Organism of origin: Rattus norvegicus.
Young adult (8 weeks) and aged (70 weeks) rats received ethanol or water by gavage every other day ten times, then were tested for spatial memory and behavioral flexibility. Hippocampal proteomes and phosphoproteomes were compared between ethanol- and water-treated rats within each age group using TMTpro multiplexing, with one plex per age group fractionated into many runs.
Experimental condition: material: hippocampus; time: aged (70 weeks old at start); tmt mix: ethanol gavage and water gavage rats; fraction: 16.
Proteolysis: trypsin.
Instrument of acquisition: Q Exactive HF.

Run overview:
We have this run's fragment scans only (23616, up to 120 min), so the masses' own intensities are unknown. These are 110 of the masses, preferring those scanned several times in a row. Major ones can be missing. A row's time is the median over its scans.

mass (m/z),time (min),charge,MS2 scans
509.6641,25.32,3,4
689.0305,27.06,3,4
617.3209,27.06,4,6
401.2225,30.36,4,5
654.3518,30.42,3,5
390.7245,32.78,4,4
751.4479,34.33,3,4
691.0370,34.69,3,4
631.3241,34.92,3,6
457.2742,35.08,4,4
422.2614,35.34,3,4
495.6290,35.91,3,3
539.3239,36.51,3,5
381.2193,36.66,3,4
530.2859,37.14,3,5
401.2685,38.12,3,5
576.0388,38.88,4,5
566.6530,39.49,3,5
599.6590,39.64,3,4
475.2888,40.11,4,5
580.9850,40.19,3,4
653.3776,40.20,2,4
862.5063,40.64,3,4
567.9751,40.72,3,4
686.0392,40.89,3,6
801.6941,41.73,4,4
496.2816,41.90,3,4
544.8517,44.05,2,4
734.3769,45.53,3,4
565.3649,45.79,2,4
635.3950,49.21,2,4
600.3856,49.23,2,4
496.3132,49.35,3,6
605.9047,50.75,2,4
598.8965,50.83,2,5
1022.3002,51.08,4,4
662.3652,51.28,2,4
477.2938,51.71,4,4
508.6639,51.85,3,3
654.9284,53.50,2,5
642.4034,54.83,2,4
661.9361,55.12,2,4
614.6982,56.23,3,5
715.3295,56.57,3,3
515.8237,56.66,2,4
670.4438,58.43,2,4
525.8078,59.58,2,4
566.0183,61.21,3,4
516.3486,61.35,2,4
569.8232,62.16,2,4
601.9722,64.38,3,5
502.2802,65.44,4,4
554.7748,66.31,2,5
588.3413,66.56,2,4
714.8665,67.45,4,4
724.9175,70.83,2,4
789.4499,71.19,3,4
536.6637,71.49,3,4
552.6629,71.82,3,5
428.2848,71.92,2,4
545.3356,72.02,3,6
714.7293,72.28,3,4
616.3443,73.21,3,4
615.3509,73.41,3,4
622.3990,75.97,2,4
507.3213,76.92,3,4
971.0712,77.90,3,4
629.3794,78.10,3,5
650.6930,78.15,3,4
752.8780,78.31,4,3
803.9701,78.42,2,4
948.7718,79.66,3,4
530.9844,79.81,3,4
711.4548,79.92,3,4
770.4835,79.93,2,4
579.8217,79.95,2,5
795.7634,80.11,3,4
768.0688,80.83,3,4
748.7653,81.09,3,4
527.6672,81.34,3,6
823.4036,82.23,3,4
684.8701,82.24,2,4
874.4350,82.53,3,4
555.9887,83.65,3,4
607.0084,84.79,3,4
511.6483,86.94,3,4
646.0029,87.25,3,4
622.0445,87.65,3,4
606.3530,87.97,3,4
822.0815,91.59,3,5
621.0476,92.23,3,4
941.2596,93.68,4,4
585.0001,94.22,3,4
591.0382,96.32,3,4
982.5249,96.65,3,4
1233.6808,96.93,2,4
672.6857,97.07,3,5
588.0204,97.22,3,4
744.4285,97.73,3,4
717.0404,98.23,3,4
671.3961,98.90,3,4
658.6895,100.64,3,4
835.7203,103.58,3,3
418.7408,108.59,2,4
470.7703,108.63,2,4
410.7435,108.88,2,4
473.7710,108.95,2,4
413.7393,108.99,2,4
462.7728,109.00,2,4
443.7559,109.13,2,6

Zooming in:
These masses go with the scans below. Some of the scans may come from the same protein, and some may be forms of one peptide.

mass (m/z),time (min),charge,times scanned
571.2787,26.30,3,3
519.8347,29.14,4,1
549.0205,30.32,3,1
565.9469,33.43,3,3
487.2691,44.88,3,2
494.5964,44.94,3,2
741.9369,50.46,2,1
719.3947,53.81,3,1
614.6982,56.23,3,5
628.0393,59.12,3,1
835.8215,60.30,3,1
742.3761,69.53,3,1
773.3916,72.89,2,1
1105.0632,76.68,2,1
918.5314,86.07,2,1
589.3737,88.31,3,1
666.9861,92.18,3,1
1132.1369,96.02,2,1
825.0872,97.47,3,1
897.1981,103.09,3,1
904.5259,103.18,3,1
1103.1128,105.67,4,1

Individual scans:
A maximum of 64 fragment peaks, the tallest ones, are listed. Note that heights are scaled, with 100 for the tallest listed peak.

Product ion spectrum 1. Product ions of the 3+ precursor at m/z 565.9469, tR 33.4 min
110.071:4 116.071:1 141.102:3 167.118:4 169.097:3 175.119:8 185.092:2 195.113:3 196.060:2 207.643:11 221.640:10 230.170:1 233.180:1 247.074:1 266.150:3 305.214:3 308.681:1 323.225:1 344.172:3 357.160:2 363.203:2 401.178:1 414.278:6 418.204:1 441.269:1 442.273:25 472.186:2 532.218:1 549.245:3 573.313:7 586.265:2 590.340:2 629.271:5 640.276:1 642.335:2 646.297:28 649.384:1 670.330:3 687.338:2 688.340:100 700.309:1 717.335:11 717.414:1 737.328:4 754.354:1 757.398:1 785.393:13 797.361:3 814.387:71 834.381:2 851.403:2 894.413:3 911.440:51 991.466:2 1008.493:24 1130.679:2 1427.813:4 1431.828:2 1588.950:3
Best candidate: (+304.21)-HMDPPPAPMQDR
ID confidence: very strong, 99%
From: Microtubule-associated protein 1B (Map1b, P15205)
Peak assignments: 688.340 b3, 814.387 y7, 911.440 y8, 646.297 y5, 442.273 b1, 1008.493 y9, 785.393 b4, 717.335 y6, 221.640 b1++, 175.119 y1, 573.313 b2, 414.278 a1, 629.271 y5-NH3, 110.071 imm H, 167.118 int. PP-CO, 305.214 cleaved tag, 894.413 y8-NH3, 141.102 int. PA-CO, 266.150 int. PPA, 195.113 int. PP, 797.361 y7-NH3, 169.097 int. PA, 670.330 b3-H2O, 549.245 y4, 363.203 int. PPPA, 472.186 int. PMQD, 357.160 int. PMQ, 991.466 y9-NH3, 757.398 a4, 418.204 y3, 247.074 int. MD, 700.309 y6-NH3, 401.178 y3-NH3, 532.218 y4-NH3, 640.276 int. PAPMQD

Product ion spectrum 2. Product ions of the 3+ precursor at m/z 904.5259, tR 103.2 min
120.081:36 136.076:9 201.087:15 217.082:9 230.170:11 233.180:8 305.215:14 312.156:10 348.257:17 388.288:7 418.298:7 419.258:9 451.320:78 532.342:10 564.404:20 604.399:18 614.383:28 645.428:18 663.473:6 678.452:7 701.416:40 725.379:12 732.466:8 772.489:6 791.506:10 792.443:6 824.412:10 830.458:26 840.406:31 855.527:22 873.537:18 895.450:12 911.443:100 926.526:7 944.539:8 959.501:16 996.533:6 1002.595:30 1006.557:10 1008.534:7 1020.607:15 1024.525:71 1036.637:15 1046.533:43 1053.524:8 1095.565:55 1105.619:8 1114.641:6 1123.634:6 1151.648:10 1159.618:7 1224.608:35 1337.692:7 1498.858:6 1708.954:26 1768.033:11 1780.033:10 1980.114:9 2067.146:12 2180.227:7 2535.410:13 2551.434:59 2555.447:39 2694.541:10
Best candidate: (+304.21)-NLISPDLGVVFLNVPENLK(+304.21), carrying a sodium ion in place of a proton (+21.982 Da) at an undetermined site
ID confidence: strong, 90%
From: Microtubule-associated protein 1B (Map1b, P15205)
Peak assignments: 451.320 y1, 120.081 imm F, 564.404 y2, 645.428 b3, 305.215 cleaved tag, 2067.146 y16, 1768.033 y13, 532.342 b2, 419.258 b1, 1980.114 y15, 732.466 b4, 944.539 b6, 678.452 y3, 926.526 y5, 2180.227 y17, 1114.641 b8, 1498.858 y10

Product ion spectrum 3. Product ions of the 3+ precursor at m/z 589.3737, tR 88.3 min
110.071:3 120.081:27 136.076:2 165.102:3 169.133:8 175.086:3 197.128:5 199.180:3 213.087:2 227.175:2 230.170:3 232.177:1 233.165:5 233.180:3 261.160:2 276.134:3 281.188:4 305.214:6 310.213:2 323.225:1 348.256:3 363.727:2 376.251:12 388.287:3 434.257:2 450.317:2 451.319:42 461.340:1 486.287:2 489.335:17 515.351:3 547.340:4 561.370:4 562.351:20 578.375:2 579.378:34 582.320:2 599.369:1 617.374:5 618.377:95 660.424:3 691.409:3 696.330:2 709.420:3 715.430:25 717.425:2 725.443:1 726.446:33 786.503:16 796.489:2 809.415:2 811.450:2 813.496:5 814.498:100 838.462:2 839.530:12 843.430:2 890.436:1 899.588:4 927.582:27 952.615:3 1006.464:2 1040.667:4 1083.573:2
Best candidate: (+304.21)-AIEPVILFQK(+304.21)
ID confidence: very strong, 99%
From: Microtubule-associated protein 1B (Map1b, P15205)
Peak assignments: 814.498 b5, 618.377 b3, 451.319 y1, 579.378 y2, 726.446 y3, 927.582 b6, 120.081 imm F, 715.430 b4, 562.351 y2-NH3, 489.335 b2, 786.503 a5, 839.530 y4, 376.251 b1, 169.133 int. PV-CO, 305.214 cleaved tag, 233.165 int. LF-CO, 197.128 int. PV, 1040.667 b7, 561.370 y2-H2O, 899.588 a6, 709.420 y3-NH3, 199.180 int. IL-CO, 276.134 int. FQ, 952.615 y5, 348.256 a1, 363.727 y3++, 796.489 b5-H2O, 227.175 int. IL, 310.213 int. PVI, 261.160 int. LF, 461.340 a2

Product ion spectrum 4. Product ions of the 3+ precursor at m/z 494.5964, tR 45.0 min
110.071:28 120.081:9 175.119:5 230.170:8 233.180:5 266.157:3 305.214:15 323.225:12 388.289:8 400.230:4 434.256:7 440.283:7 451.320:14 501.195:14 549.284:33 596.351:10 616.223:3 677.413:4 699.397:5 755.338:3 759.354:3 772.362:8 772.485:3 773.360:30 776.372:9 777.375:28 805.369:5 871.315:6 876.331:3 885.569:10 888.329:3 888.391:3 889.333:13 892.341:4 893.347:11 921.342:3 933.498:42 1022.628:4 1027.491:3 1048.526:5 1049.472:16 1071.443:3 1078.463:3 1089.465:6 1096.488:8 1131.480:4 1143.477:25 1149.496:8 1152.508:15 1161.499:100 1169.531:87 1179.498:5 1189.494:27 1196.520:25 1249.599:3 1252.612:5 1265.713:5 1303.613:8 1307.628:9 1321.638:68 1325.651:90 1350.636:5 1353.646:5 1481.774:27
Best candidate: (+304.21)-EDFSPEK(+304.21) and a sodium ion in place of a proton (+21.982 Da), position not fixed by the fragments
ID confidence: very weak, 30%
From: Microtubule-associated protein 1B (Map1b, P15205), if the peptide is right
Peak assignments: 933.498 y5, 549.284 b2, 1481.774 precursor, 305.214 cleaved tag, 451.320 y1, 120.081 imm F, 434.256 b1, 1048.526 y6, 699.397 y3

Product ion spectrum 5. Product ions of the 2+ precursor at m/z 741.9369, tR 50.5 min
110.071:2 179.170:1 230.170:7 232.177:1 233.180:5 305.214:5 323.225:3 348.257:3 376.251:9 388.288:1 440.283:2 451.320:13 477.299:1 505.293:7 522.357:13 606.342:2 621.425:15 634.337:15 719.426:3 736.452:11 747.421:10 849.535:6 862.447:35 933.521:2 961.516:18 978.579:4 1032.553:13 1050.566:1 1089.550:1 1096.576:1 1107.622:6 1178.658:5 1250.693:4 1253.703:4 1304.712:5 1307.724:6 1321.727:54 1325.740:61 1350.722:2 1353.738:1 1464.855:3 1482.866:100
Best candidate: (+304.21)-AEEIDVAK(+304.21)
ID confidence: very strong, 99%
From: Microtubule-associated protein 1B (Map1b, P15205)
Peak assignments: 1482.866 precursor, 862.447 b5, 961.516 b6, 634.337 b3, 621.425 y3, 522.357 y2, 1032.553 b7, 451.320 y1, 736.452 y4, 747.421 b4, 376.251 b1, 505.293 b2, 849.535 y5, 1107.622 y7, 305.214 cleaved tag, 978.579 y6, 348.257 a1, 719.426 y4-NH3, 606.342 a3, 933.521 a6, 477.299 a2

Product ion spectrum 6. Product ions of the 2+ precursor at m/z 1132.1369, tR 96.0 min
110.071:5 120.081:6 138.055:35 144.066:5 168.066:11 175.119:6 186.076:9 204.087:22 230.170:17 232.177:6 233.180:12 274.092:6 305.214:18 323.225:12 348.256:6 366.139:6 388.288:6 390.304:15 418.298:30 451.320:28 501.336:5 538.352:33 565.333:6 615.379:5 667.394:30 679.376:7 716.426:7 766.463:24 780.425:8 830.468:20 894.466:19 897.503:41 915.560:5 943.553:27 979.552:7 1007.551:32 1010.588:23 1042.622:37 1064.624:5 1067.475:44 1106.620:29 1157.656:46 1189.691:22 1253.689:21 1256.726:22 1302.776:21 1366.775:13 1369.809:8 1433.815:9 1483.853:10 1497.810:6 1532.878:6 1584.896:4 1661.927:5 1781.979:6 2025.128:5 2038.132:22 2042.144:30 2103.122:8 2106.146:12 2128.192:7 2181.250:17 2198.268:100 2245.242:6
Best candidate: (+304.21)-LM(+15.99)NTNLVFIMVESK(+304.21)
ID confidence: very strong, 99%
From: Voltage-dependent calcium channel subunit alpha-2/delta-1 (Cacna2d1, P54290)
Peak assignments: 1157.656 y7, 897.503 y5, 1042.622 b7-CH4SO, 538.352 y2, 1007.551 b6, 667.394 y3, 418.298 b1, 1106.620 b7, 451.320 y1, 943.553 b6-CH4SO, 766.463 y4, 1010.588 y6, 1189.691 b8-CH4SO, 1256.726 y8, 1302.776 b9-CH4SO, 1253.689 b8, 830.468 b5-CH4SO, 894.466 b5, 305.214 cleaved tag, 390.304 a1, 1366.775 b9, 1483.853 y10, 1433.815 b10-CH4SO, 780.425 b4, 1369.809 y9, 679.376 b3, 979.552 a6, 716.426 b4-CH4SO, 1781.979 y13-CH4SO, 1497.810 b10, 120.081 imm F, 565.333 b2, 1532.878 b11-CH4SO, 501.336 b2-CH4SO, 615.379 b3-CH4SO, 1661.927 b12-CH4SO, 1584.896 y11

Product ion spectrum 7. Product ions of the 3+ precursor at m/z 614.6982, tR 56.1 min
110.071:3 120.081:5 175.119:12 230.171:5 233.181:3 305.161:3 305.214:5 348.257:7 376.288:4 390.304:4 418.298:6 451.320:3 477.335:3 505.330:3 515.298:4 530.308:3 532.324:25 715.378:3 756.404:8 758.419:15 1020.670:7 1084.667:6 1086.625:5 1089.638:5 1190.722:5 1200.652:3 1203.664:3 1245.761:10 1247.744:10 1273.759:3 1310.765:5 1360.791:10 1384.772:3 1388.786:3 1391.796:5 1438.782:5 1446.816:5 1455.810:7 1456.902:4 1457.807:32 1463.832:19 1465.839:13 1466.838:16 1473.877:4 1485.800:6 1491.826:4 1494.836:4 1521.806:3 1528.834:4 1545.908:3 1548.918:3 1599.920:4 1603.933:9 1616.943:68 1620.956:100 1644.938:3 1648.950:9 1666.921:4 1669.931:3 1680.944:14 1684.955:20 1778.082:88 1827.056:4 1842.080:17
Best candidate: (+304.21)-LSM(+15.99)K(+304.21)PEPLFR
ID confidence: strong, 90%
From: Microtubule-associated protein 1B (Map1b, P15205)
Peak assignments: 532.324 y4, 1842.080 precursor, 758.419 y6, 175.119 y1, 1360.791 y9-CH4SO, 1020.670 b4-CH4SO, 1084.667 b4, 418.298 b1, 1310.765 b6, 305.214 cleaved tag, 1190.722 y7, 120.081 imm F, 1456.902 b8-CH4SO, 515.298 y4-NH3, 390.304 a1, 477.335 a2, 305.161 y2-NH3, 1273.759 y8-CH4SO, 505.330 b2

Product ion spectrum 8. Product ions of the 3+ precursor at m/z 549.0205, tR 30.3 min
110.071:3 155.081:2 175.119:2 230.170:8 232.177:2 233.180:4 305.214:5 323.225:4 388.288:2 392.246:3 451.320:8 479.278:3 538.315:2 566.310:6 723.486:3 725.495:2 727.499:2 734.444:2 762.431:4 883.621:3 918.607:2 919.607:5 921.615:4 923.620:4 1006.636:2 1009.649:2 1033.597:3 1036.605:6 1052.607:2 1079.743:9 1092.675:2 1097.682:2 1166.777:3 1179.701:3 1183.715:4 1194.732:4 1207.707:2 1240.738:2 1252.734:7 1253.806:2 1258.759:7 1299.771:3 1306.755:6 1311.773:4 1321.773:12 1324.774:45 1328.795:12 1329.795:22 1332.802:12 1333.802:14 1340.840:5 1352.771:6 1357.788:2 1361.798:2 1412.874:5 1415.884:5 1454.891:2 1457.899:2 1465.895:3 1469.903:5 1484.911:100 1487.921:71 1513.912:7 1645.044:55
Best candidate: (+304.21)-SSSPVK(+304.21)K(+304.21)
ID confidence: strong, 90%
From: Microtubule-associated protein 1B (Map1b, P15205) (or a close relative)
Peak assignments: 1645.044 precursor, 1079.743 y4, 451.320 y1, 566.310 b3, 305.214 cleaved tag, 762.431 b5, 1194.732 b6, 392.246 b1, 883.621 y2, 1166.777 y5, 479.278 b2, 1253.806 y6, 538.315 a3

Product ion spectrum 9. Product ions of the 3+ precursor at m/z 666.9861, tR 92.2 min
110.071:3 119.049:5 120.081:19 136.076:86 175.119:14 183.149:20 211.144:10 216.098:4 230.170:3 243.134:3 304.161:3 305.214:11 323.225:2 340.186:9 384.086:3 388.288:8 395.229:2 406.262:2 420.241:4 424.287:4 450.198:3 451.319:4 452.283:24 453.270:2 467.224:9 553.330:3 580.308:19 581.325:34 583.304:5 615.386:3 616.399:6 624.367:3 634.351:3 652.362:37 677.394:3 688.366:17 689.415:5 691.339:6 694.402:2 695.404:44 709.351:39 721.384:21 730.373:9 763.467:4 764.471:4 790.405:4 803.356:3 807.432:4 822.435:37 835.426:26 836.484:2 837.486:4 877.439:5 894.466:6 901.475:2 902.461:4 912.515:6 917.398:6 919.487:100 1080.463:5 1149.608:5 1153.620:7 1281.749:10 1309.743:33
Best candidate: (+304.21)-FEAC(+47.98)NYPLELYER
ID confidence: strong, 90%
From: Protein kinase C gamma type (Prkcg, P63319)
Peak assignments: 919.487 y7, 136.076 imm Y, 709.351 y5, 652.362 b3, 822.435 y6, 581.325 b2, 452.283 b1, 183.149 int. PL-CO, 580.308 y4, 120.081 imm F, 175.119 y1, 305.214 cleaved tag, 211.144 int. PL, 340.186 int. PLE, 467.224 y3, 917.398 b5, 691.339 y5-H2O, 1080.463 b6, 424.287 a1, 902.461 y7-NH3, 243.134 int. LE, 624.367 a3, 803.356 b4, 450.198 y3-NH3, 304.161 y2, 553.330 a2, 634.351 b3-H2O, 453.270 int. PLEL, 901.475 y7-H2O

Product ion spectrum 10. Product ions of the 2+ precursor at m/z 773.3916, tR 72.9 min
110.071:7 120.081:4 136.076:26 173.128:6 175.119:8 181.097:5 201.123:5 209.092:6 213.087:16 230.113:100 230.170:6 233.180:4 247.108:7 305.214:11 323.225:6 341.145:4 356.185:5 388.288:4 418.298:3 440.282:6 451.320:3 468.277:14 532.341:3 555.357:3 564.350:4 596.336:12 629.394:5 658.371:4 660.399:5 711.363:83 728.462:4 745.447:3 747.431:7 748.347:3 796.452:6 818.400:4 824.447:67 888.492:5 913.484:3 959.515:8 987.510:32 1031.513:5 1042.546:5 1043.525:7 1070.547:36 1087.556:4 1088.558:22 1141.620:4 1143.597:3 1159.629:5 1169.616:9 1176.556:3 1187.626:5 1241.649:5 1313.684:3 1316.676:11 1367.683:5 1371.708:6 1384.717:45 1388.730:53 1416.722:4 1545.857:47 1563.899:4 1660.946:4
Best candidate: (+304.21)-YQDLYTVEPN
ID confidence: very strong, 99%
From: Voltage-dependent calcium channel subunit alpha-2/delta-1 (Cacna2d1, P54290)
Peak assignments: 230.113 y2, 711.363 b3, 824.447 b4, 1070.547 b6-H2O, 987.510 b5, 136.076 imm Y, 1088.558 b6, 213.087 y2-NH3, 468.277 b1, 596.336 b2, 305.214 cleaved tag, 1316.676 b8, 1169.616 b7-H2O, 959.515 a5, 173.128 int. TV-CO, 440.282 a1, 796.452 a4, 201.123 int. TV, 1187.626 b7, 1159.629 a7, 818.400 y7-NH3, 341.145 y3-H2O

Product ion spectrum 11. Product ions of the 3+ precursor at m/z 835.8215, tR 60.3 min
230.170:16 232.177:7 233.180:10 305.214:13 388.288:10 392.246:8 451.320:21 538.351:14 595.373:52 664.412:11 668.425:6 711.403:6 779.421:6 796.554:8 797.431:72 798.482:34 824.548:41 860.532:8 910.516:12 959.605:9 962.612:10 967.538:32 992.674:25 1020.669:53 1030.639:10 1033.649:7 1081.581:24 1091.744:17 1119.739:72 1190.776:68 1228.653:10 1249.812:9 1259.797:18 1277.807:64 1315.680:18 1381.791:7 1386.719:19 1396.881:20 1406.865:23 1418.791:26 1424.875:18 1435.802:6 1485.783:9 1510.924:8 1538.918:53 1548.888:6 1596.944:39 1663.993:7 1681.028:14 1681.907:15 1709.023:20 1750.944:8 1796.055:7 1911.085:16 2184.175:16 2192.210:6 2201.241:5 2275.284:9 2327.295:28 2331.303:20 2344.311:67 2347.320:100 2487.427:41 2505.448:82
Best candidate: (+304.21)-SK(+304.21)PVVASFNGLSDGSK(+304.21)
ID confidence: very strong, 99%
From: Microtubule-associated protein 1B (Map1b, P15205)
Peak assignments: 2505.448 precursor, 1119.739 b5, 797.431 y5, 1190.776 b6, 1277.807 b7, 1020.669 b4, 1538.918 b9, 595.373 y3, 824.548 b2, 967.538 y7, 992.674 a4, 1081.581 y8, 1406.865 b8-H2O, 451.320 y1, 1709.023 b11, 1396.881 a8, 1386.719 y11, 1315.680 y10, 1259.797 b7-H2O, 1424.875 b8, 1091.744 a5, 1911.085 b13, 1681.907 y14, 538.351 y2, 1681.028 a11, 305.214 cleaved tag, 910.516 y6, 1228.653 y9, 1485.783 y12, 1249.812 a7, 796.554 a2, 392.246 b1, 1510.924 a9, 1796.055 b12, 779.421 y5-H2O

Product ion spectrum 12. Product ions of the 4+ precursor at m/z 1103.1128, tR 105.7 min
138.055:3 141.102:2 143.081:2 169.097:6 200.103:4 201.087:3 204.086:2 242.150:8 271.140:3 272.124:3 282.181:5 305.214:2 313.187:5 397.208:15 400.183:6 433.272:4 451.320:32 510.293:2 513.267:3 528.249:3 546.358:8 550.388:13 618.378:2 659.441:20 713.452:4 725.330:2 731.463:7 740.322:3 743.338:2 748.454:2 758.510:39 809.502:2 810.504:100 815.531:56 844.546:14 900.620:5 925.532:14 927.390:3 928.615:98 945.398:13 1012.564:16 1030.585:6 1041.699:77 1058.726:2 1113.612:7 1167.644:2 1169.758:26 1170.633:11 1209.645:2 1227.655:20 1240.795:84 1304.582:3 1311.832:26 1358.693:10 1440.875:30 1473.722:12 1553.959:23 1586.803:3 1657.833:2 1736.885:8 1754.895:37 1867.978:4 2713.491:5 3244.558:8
Best candidate: (+304.21)-AELILPNGQEVDIPISYLTSVSSLIVWHPANPAEK(+304.21)
ID confidence: weak, 60%
From: Microtubule-associated protein 1B (Map1b, P15205), if the peptide is right
Peak assignments: 451.320 y1, 844.546 b5, 731.463 b4, 1030.585 y7, 2713.491 y22, 713.452 b4-H2O, 618.378 b3, 1167.644 y8, 305.214 cleaved tag, 748.454 y4

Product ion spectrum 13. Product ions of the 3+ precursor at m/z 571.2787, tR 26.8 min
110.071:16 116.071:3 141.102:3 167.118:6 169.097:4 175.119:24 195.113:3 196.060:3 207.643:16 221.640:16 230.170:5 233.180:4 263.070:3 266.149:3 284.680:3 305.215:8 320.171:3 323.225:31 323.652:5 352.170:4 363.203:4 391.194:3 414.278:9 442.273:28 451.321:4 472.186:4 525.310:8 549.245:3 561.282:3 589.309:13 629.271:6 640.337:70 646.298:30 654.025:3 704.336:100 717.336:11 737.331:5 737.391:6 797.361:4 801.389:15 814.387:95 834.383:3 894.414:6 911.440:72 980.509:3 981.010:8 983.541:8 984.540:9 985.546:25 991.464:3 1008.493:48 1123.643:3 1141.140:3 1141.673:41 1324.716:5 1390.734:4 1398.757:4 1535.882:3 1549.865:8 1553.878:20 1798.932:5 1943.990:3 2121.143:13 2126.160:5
Compared with scan 1, this peptide measures about 16.00 Da heavier. Recurring here: that scan's b1++, y1, y4, y5, y6, y7, y8 and y9. Moved by the same mass: that scan's b2 to 589.309, b3 to 704.336, b4 to 801.389.
Best candidate: (+304.21)-HM(+15.99)DPPPAPMQDR
ID confidence: very strong, 99%
From: Microtubule-associated protein 1B (Map1b, P15205)
Peak assignments: 704.336 b3, 814.387 y7, 911.440 y8, 640.337 b3-CH4SO, 1008.493 y9, 646.298 y5, 442.273 b1, 175.119 y1, 221.640 b1++, 110.071 imm H, 801.389 b4, 589.309 b2, 717.336 y6, 414.278 a1, 525.310 b2-CH4SO, 305.215 cleaved tag, 167.118 int. PP-CO, 894.414 y8-NH3, 737.391 b4-CH4SO, 629.271 y5-NH3, 323.652 y5++, 797.361 y7-NH3, 169.097 int. PA, 472.186 int. PMQD, 363.203 int. PPPA, 195.113 int. PP, 141.102 int. PA-CO, 991.464 y9-NH3, 549.245 y4, 266.149 int. PPA, 263.070 int. M(+15.99)D

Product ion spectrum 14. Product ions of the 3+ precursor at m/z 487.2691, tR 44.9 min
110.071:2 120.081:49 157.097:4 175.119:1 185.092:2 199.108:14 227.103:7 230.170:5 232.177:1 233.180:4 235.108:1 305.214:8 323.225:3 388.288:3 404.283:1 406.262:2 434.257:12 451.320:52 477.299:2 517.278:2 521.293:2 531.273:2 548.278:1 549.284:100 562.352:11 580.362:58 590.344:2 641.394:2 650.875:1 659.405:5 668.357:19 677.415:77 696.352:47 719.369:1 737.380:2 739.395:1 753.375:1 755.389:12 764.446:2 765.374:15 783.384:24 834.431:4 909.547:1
Best candidate: (+304.21)-EDFSPEK(+304.21)
ID confidence: very strong, 99%
From: Microtubule-associated protein 1B (Map1b, P15205)
Peak assignments: 549.284 b2, 677.415 y3, 580.362 y2, 451.320 y1, 120.081 imm F, 696.352 b3, 783.384 b4, 668.357 a3, 765.374 b4-H2O, 199.108 int. PE-CO, 755.389 a4, 434.257 b1, 562.352 y2-H2O, 305.214 cleaved tag, 227.103 int. PE, 659.405 y3-H2O, 157.097 int. SP-CO, 764.446 y4, 521.293 a2, 185.092 int. SP, 531.273 b2-H2O, 406.262 a1, 235.108 int. FS

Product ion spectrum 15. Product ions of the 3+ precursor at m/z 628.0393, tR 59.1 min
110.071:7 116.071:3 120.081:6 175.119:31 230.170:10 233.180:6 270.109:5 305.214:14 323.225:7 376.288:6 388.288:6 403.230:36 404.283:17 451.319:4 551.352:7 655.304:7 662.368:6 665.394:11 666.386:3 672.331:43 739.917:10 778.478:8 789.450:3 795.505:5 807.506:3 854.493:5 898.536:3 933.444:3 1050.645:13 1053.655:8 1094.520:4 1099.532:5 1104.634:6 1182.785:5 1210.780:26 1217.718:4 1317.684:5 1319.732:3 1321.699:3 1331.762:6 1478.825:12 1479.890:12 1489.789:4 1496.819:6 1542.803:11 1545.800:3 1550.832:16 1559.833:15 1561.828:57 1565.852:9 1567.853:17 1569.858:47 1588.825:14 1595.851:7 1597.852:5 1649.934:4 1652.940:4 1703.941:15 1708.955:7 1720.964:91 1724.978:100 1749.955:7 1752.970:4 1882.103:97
Best candidate: (+304.21)-VFNLK(+304.21)PGDVER
ID confidence: very strong, 99%
From: Protein kinase C gamma type (Prkcg, P63319)
Peak assignments: 1882.103 precursor, 672.331 y6, 403.230 y3, 175.119 y1, 1210.780 b5, 404.283 b1, 305.214 cleaved tag, 1479.890 b8, 1478.825 y10, 665.394 b3, 739.917 y10++, 778.478 b4, 551.352 b2, 655.304 y6-NH3, 1104.634 y7, 376.288 a1, 120.081 imm F, 1331.762 y9, 1182.785 a5, 854.493 b10++, 270.109 int. PGD, 1217.718 y8, 666.386 y9++, 807.506 int. FNLK(+304.21)

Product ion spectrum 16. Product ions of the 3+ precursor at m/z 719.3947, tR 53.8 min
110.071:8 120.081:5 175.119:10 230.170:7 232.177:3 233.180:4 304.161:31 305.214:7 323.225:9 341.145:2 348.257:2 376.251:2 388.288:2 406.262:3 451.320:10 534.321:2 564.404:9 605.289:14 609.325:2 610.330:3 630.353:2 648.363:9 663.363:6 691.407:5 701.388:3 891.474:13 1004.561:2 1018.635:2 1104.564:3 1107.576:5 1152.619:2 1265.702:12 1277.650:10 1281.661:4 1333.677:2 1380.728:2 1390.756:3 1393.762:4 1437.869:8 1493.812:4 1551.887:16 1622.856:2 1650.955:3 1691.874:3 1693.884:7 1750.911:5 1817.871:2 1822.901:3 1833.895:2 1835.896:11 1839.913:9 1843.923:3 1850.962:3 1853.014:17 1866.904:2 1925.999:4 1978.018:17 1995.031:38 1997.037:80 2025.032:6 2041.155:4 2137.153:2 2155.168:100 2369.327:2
Best candidate: (+304.21)-TGAELDIK(+304.21)DVSDER
ID confidence: very strong, 99%
From: Microtubule-associated protein 1B (Map1b, P15205)
Peak assignments: 304.161 y2, 1853.014 b12, 1551.887 b9, 605.289 y5, 891.474 b6, 1265.702 y8, 175.119 y1, 1693.884 y12, 305.214 cleaved tag, 663.363 b4, 1750.911 y13, 1493.812 y10, 1650.955 b10, 406.262 b1, 1004.561 b7, 534.321 b3, 1622.856 y11, 1152.619 y7, 1380.728 y9

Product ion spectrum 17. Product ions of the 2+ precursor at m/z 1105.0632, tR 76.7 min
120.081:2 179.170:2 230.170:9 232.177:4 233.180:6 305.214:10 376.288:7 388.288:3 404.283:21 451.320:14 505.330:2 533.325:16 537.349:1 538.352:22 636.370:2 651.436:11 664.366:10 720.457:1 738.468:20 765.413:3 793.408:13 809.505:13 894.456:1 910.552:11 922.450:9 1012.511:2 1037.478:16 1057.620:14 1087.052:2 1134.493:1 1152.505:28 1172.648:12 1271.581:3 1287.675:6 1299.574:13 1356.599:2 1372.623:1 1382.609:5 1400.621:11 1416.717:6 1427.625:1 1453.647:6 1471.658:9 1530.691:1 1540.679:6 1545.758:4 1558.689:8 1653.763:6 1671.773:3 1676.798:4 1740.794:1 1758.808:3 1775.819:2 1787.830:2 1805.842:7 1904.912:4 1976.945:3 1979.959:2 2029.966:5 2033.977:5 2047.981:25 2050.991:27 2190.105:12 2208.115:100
Best candidate: (+304.21)-VEMEEDDFTASLSK(+304.21)
ID confidence: very strong, 99%
From: Voltage-dependent calcium channel subunit alpha-2/delta-1 (Cacna2d1, P54290)
Peak assignments: 1152.505 b7, 538.352 y2, 404.283 b1, 738.468 y4, 533.325 b2, 1037.478 b6, 1057.620 y7, 451.320 y1, 809.505 y5, 793.408 b4, 1299.574 b8, 1172.648 y8, 910.552 y6, 1400.621 b9, 651.436 y3, 305.214 cleaved tag, 664.366 b3, 922.450 b5, 1471.658 b10, 1558.689 b11, 376.288 a1, 1805.842 y13, 1287.675 y9, 1540.679 b11-H2O, 1653.763 b12-H2O, 1416.717 y10, 1453.647 b10-H2O, 1382.609 b9-H2O, 1676.798 y12, 1545.758 y11, 1758.808 b13, 765.413 a4, 1271.581 a8, 1671.773 b12, 636.370 a3, 505.330 a2, 120.081 imm F, 1787.830 y13-H2O, 1372.623 a9, 720.457 y4-H2O, 1530.691 a11, 1740.794 b13-H2O, 1134.493 b7-H2O, 894.456 a5

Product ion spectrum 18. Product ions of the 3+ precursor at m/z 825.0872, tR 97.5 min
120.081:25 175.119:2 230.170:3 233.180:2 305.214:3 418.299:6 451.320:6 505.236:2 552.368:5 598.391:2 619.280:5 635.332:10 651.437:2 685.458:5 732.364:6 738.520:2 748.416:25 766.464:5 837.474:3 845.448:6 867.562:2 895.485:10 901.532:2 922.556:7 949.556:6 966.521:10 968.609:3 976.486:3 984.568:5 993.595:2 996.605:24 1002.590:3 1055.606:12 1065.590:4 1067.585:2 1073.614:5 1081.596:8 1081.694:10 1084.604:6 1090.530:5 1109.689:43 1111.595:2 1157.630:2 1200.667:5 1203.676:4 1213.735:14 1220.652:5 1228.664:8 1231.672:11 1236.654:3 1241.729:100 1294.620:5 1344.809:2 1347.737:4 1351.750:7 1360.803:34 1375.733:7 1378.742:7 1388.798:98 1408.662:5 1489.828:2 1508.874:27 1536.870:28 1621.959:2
Best candidate: (+304.21)-GDSALFAVNGFNMLINGGSER
ID confidence: very strong, 99%
From: Microtubule-associated protein 1B (Map1b, P15205)
Peak assignments: 748.416 b5, 120.081 imm F, 635.332 b4, 966.521 b7, 895.485 b6, 732.364 y7, 845.448 y8, 619.280 y6, 1408.662 y13, 1090.530 y10, 1294.620 y12, 1065.590 b8, 1236.654 b10, 976.486 y9, 305.214 cleaved tag, 175.119 y1, 505.236 y5

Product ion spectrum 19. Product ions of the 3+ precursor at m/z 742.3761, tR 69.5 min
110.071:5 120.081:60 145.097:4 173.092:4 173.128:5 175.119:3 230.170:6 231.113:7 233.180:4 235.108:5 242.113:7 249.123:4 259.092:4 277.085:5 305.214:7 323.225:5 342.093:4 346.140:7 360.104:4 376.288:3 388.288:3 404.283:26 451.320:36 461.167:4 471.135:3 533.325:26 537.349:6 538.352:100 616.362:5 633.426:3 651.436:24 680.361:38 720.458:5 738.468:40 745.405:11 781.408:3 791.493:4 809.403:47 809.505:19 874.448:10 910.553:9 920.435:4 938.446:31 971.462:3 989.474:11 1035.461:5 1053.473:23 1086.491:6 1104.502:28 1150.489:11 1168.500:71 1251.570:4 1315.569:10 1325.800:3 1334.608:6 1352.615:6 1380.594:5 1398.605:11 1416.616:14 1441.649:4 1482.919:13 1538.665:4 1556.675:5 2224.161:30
Compared with scan 17, the neutral mass is about 15.99 Da heavier. Recurring here: that scan's b1, b2, y1, y2, y3, y4, y5 and y6. Moved by the same mass: that scan's b3 to 680.361, b4 to 809.403, b5 to 938.446, b6 to 1053.473, b7 to 1168.500.
Best candidate: (+304.21)-VEM(+15.99)EEDDFTASLSK(+304.21)
ID confidence: very strong, 99%
From: Voltage-dependent calcium channel subunit alpha-2/delta-1 (Cacna2d1, P54290)
Peak assignments: 538.352 y2, 1168.500 b7, 120.081 imm F, 809.403 b4, 738.468 y4, 680.361 b3, 451.320 y1, 938.446 b5, 1104.502 b7-CH4SO, 533.325 b2, 404.283 b1, 651.436 y3, 1053.473 b6, 809.505 y5, 1416.616 b9, 989.474 b6-CH4SO, 1398.605 b9-H2O, 1150.489 b7-H2O, 745.405 b4-CH4SO, 1315.569 b8, 874.448 b5-CH4SO, 910.553 y6, 305.214 cleaved tag, 231.113 int. FT-H2O, 1352.615 b9-CH4SO, 720.458 y4-H2O, 277.085 int. EM(+15.99), 1035.461 b6-H2O, 616.362 b3-CH4SO, 1556.675 b11-H2O, 920.435 b5-H2O, 249.123 int. FT, 360.104 int. EDD, 259.092 int. EE, 1251.570 b8-CH4SO, 145.097 int. TA-CO, 342.093 int. EDD-H2O, 173.092 int. TA, 791.493 y5-H2O, 376.288 a1, 633.426 y3-H2O, 781.408 a4

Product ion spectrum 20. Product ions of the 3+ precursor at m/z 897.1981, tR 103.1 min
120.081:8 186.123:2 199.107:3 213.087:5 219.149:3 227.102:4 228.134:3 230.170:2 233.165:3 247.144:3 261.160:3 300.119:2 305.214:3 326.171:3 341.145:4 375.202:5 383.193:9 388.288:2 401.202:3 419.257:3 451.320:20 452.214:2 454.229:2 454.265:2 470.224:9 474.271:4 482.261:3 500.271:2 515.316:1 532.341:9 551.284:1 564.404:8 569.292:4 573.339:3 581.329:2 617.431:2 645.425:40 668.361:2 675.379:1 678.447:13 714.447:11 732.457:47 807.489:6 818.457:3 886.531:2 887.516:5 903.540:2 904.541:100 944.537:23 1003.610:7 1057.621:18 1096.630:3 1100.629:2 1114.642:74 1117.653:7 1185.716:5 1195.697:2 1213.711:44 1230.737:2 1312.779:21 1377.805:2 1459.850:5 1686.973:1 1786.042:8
Against scan 2, this peptide measures about 21.98 Da lighter. Shared peaks include scan 2's b2, b3, b4, b6, b8, y1, y2 and y3. Moved by the same mass: scan 2's y5 to 904.541.
Best candidate: (+304.21)-NLISPDLGVVFLNVPENLK(+304.21)
ID confidence: very strong, 99%
From: Microtubule-associated protein 1B (Map1b, P15205)
Peak assignments: 904.541 y5, 1114.642 b8, 732.457 b4, 1213.711 b9, 645.425 b3, 944.537 b6, 1312.779 b10, 451.320 y1, 1057.621 b7, 678.447 y3, 714.447 b4-H2O, 532.341 b2, 383.193 int. PDLG, 564.404 y2, 1786.042 b14, 120.081 imm F, 1003.610 y6, 1117.653 y7, 807.489 y4, 213.087 int. PD, 887.516 y5-NH3, 375.202 int. FLN, 1459.850 b11, 1185.716 a9, 341.145 int. PEN, 474.271 int. VFLN, 227.102 int. PE, 1096.630 b8-H2O, 233.165 int. FL-CO, 419.257 b1, 247.144 int. VF, 482.261 int. PDLGV, 326.171 int. PDL, 261.160 int. FL, 228.134 int. LN, 305.214 cleaved tag, 219.149 int. VF-CO, 199.107 int. PE-CO, 1195.697 b9-H2O, 1230.737 y8, 300.119 int. SPD, 617.431 a3, 454.229 int. PENL, 1377.805 y9, 1100.629 y7-NH3, 581.329 int. PDLGVV, 886.531 y5-H2O, 1686.973 b13, 515.316 b2-NH3

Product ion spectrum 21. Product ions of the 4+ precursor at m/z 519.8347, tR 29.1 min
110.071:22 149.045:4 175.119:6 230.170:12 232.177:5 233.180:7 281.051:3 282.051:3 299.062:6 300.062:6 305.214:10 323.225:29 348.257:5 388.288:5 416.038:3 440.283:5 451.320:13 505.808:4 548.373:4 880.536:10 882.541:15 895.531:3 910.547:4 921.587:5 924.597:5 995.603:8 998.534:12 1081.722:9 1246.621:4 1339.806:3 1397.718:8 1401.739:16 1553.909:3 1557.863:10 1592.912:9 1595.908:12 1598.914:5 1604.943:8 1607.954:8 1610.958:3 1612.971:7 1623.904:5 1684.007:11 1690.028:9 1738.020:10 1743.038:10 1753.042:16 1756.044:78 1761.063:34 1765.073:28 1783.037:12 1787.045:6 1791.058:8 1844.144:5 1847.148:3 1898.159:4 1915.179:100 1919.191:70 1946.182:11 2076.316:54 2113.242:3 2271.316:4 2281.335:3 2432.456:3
Best candidate: (+304.21)-K(+304.21)EEPTK(+304.21)K(+304.21)
ID confidence: strong, 90%
From: Microtubule-associated protein 1B (Map1b, P15205)
Peak assignments: 2076.316 precursor, 451.320 y1, 305.214 cleaved tag, 1081.722 y4, 995.603 b3, 1339.806 y6

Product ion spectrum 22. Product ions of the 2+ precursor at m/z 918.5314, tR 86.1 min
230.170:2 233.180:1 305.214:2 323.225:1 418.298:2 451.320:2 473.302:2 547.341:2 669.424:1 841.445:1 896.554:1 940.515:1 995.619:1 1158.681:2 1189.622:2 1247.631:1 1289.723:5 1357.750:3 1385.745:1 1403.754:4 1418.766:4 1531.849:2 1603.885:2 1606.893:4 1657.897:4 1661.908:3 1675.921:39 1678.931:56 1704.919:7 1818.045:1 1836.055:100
Best candidate: no confident match

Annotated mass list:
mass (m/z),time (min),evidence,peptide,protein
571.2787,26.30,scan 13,(+304.21)-HM(+15.99)DPPPAPMQDR,Map1b
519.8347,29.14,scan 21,(+304.21)-K(+304.21)EEPTK(+304.21)K(+304.21),Map1b
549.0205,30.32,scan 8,(+304.21)-SSSPVK(+304.21)K(+304.21),Map1b (or a close relative)
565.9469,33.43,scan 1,(+304.21)-HMDPPPAPMQDR,Map1b
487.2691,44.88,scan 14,(+304.21)-EDFSPEK(+304.21),Map1b
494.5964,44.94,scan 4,(+304.21)-EDFSPEK(+304.21) + a sodium ion in place of a proton (+21.982 Da) (site open) (only a guess),"Map1b, if the peptide is right"
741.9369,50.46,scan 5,(+304.21)-AEEIDVAK(+304.21),Map1b
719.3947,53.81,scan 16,(+304.21)-TGAELDIK(+304.21)DVSDER,Map1b
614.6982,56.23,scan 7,(+304.21)-LSM(+15.99)K(+304.21)PEPLFR,Map1b
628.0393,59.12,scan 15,(+304.21)-VFNLK(+304.21)PGDVER,Prkcg
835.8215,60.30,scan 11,(+304.21)-SK(+304.21)PVVASFNGLSDGSK(+304.21),Map1b
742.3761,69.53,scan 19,(+304.21)-VEM(+15.99)EEDDFTASLSK(+304.21),Cacna2d1
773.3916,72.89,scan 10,(+304.21)-YQDLYTVEPN,Cacna2d1
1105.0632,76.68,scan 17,(+304.21)-VEMEEDDFTASLSK(+304.21),Cacna2d1
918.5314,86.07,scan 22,unassigned,-
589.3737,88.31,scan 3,(+304.21)-AIEPVILFQK(+304.21),Map1b
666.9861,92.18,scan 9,(+304.21)-FEAC(+47.98)NYPLELYER,Prkcg
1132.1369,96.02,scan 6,(+304.21)-LM(+15.99)NTNLVFIMVESK(+304.21),Cacna2d1
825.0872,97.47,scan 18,(+304.21)-GDSALFAVNGFNMLINGGSER,Map1b
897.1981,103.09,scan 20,(+304.21)-NLISPDLGVVFLNVPENLK(+304.21),Map1b
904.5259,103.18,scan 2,"(+304.21)-NLISPDLGVVFLNVPENLK(+304.21) plus a sodium ion in place of a proton (+21.982 Da), site not determined",Map1b
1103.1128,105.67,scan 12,(+304.21)-AELILPNGQEVDIPISYLTSVSSLIVWHPANPAEK(+304.21) (uncertain),"Map1b, if the peptide is right"

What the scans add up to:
- Scans 1, 2, 3, 5, 7, 8, 11, 13, 14, 16, 18, 20 and 21: 11 peptides of Microtubule-associated protein 1B (Map1b, P15205). These scans cover residues 270-290, 348-366, 391-400, 405-414, 759-765, 838-845, 1169-1184, 1229-1242, 1462-1468, 2190-2201 and 2247-2253 of its 2461 residues. 1 of the peptides could also come from a close relative. Scans 4 and 12 may belong here too.
- Scans 6, 10, 17 and 19: 3 peptides of Voltage-dependent calcium channel subunit alpha-2/delta-1 (Cacna2d1, P54290). These scans cover residues 64-73, 946-959 and 996-1009 of its 1091 residues.
- Scans 9 and 15: 2 peptides of Protein kinase C gamma type (Prkcg, P63319). These scans cover residues 228-238 and 302-314 of its 697 residues.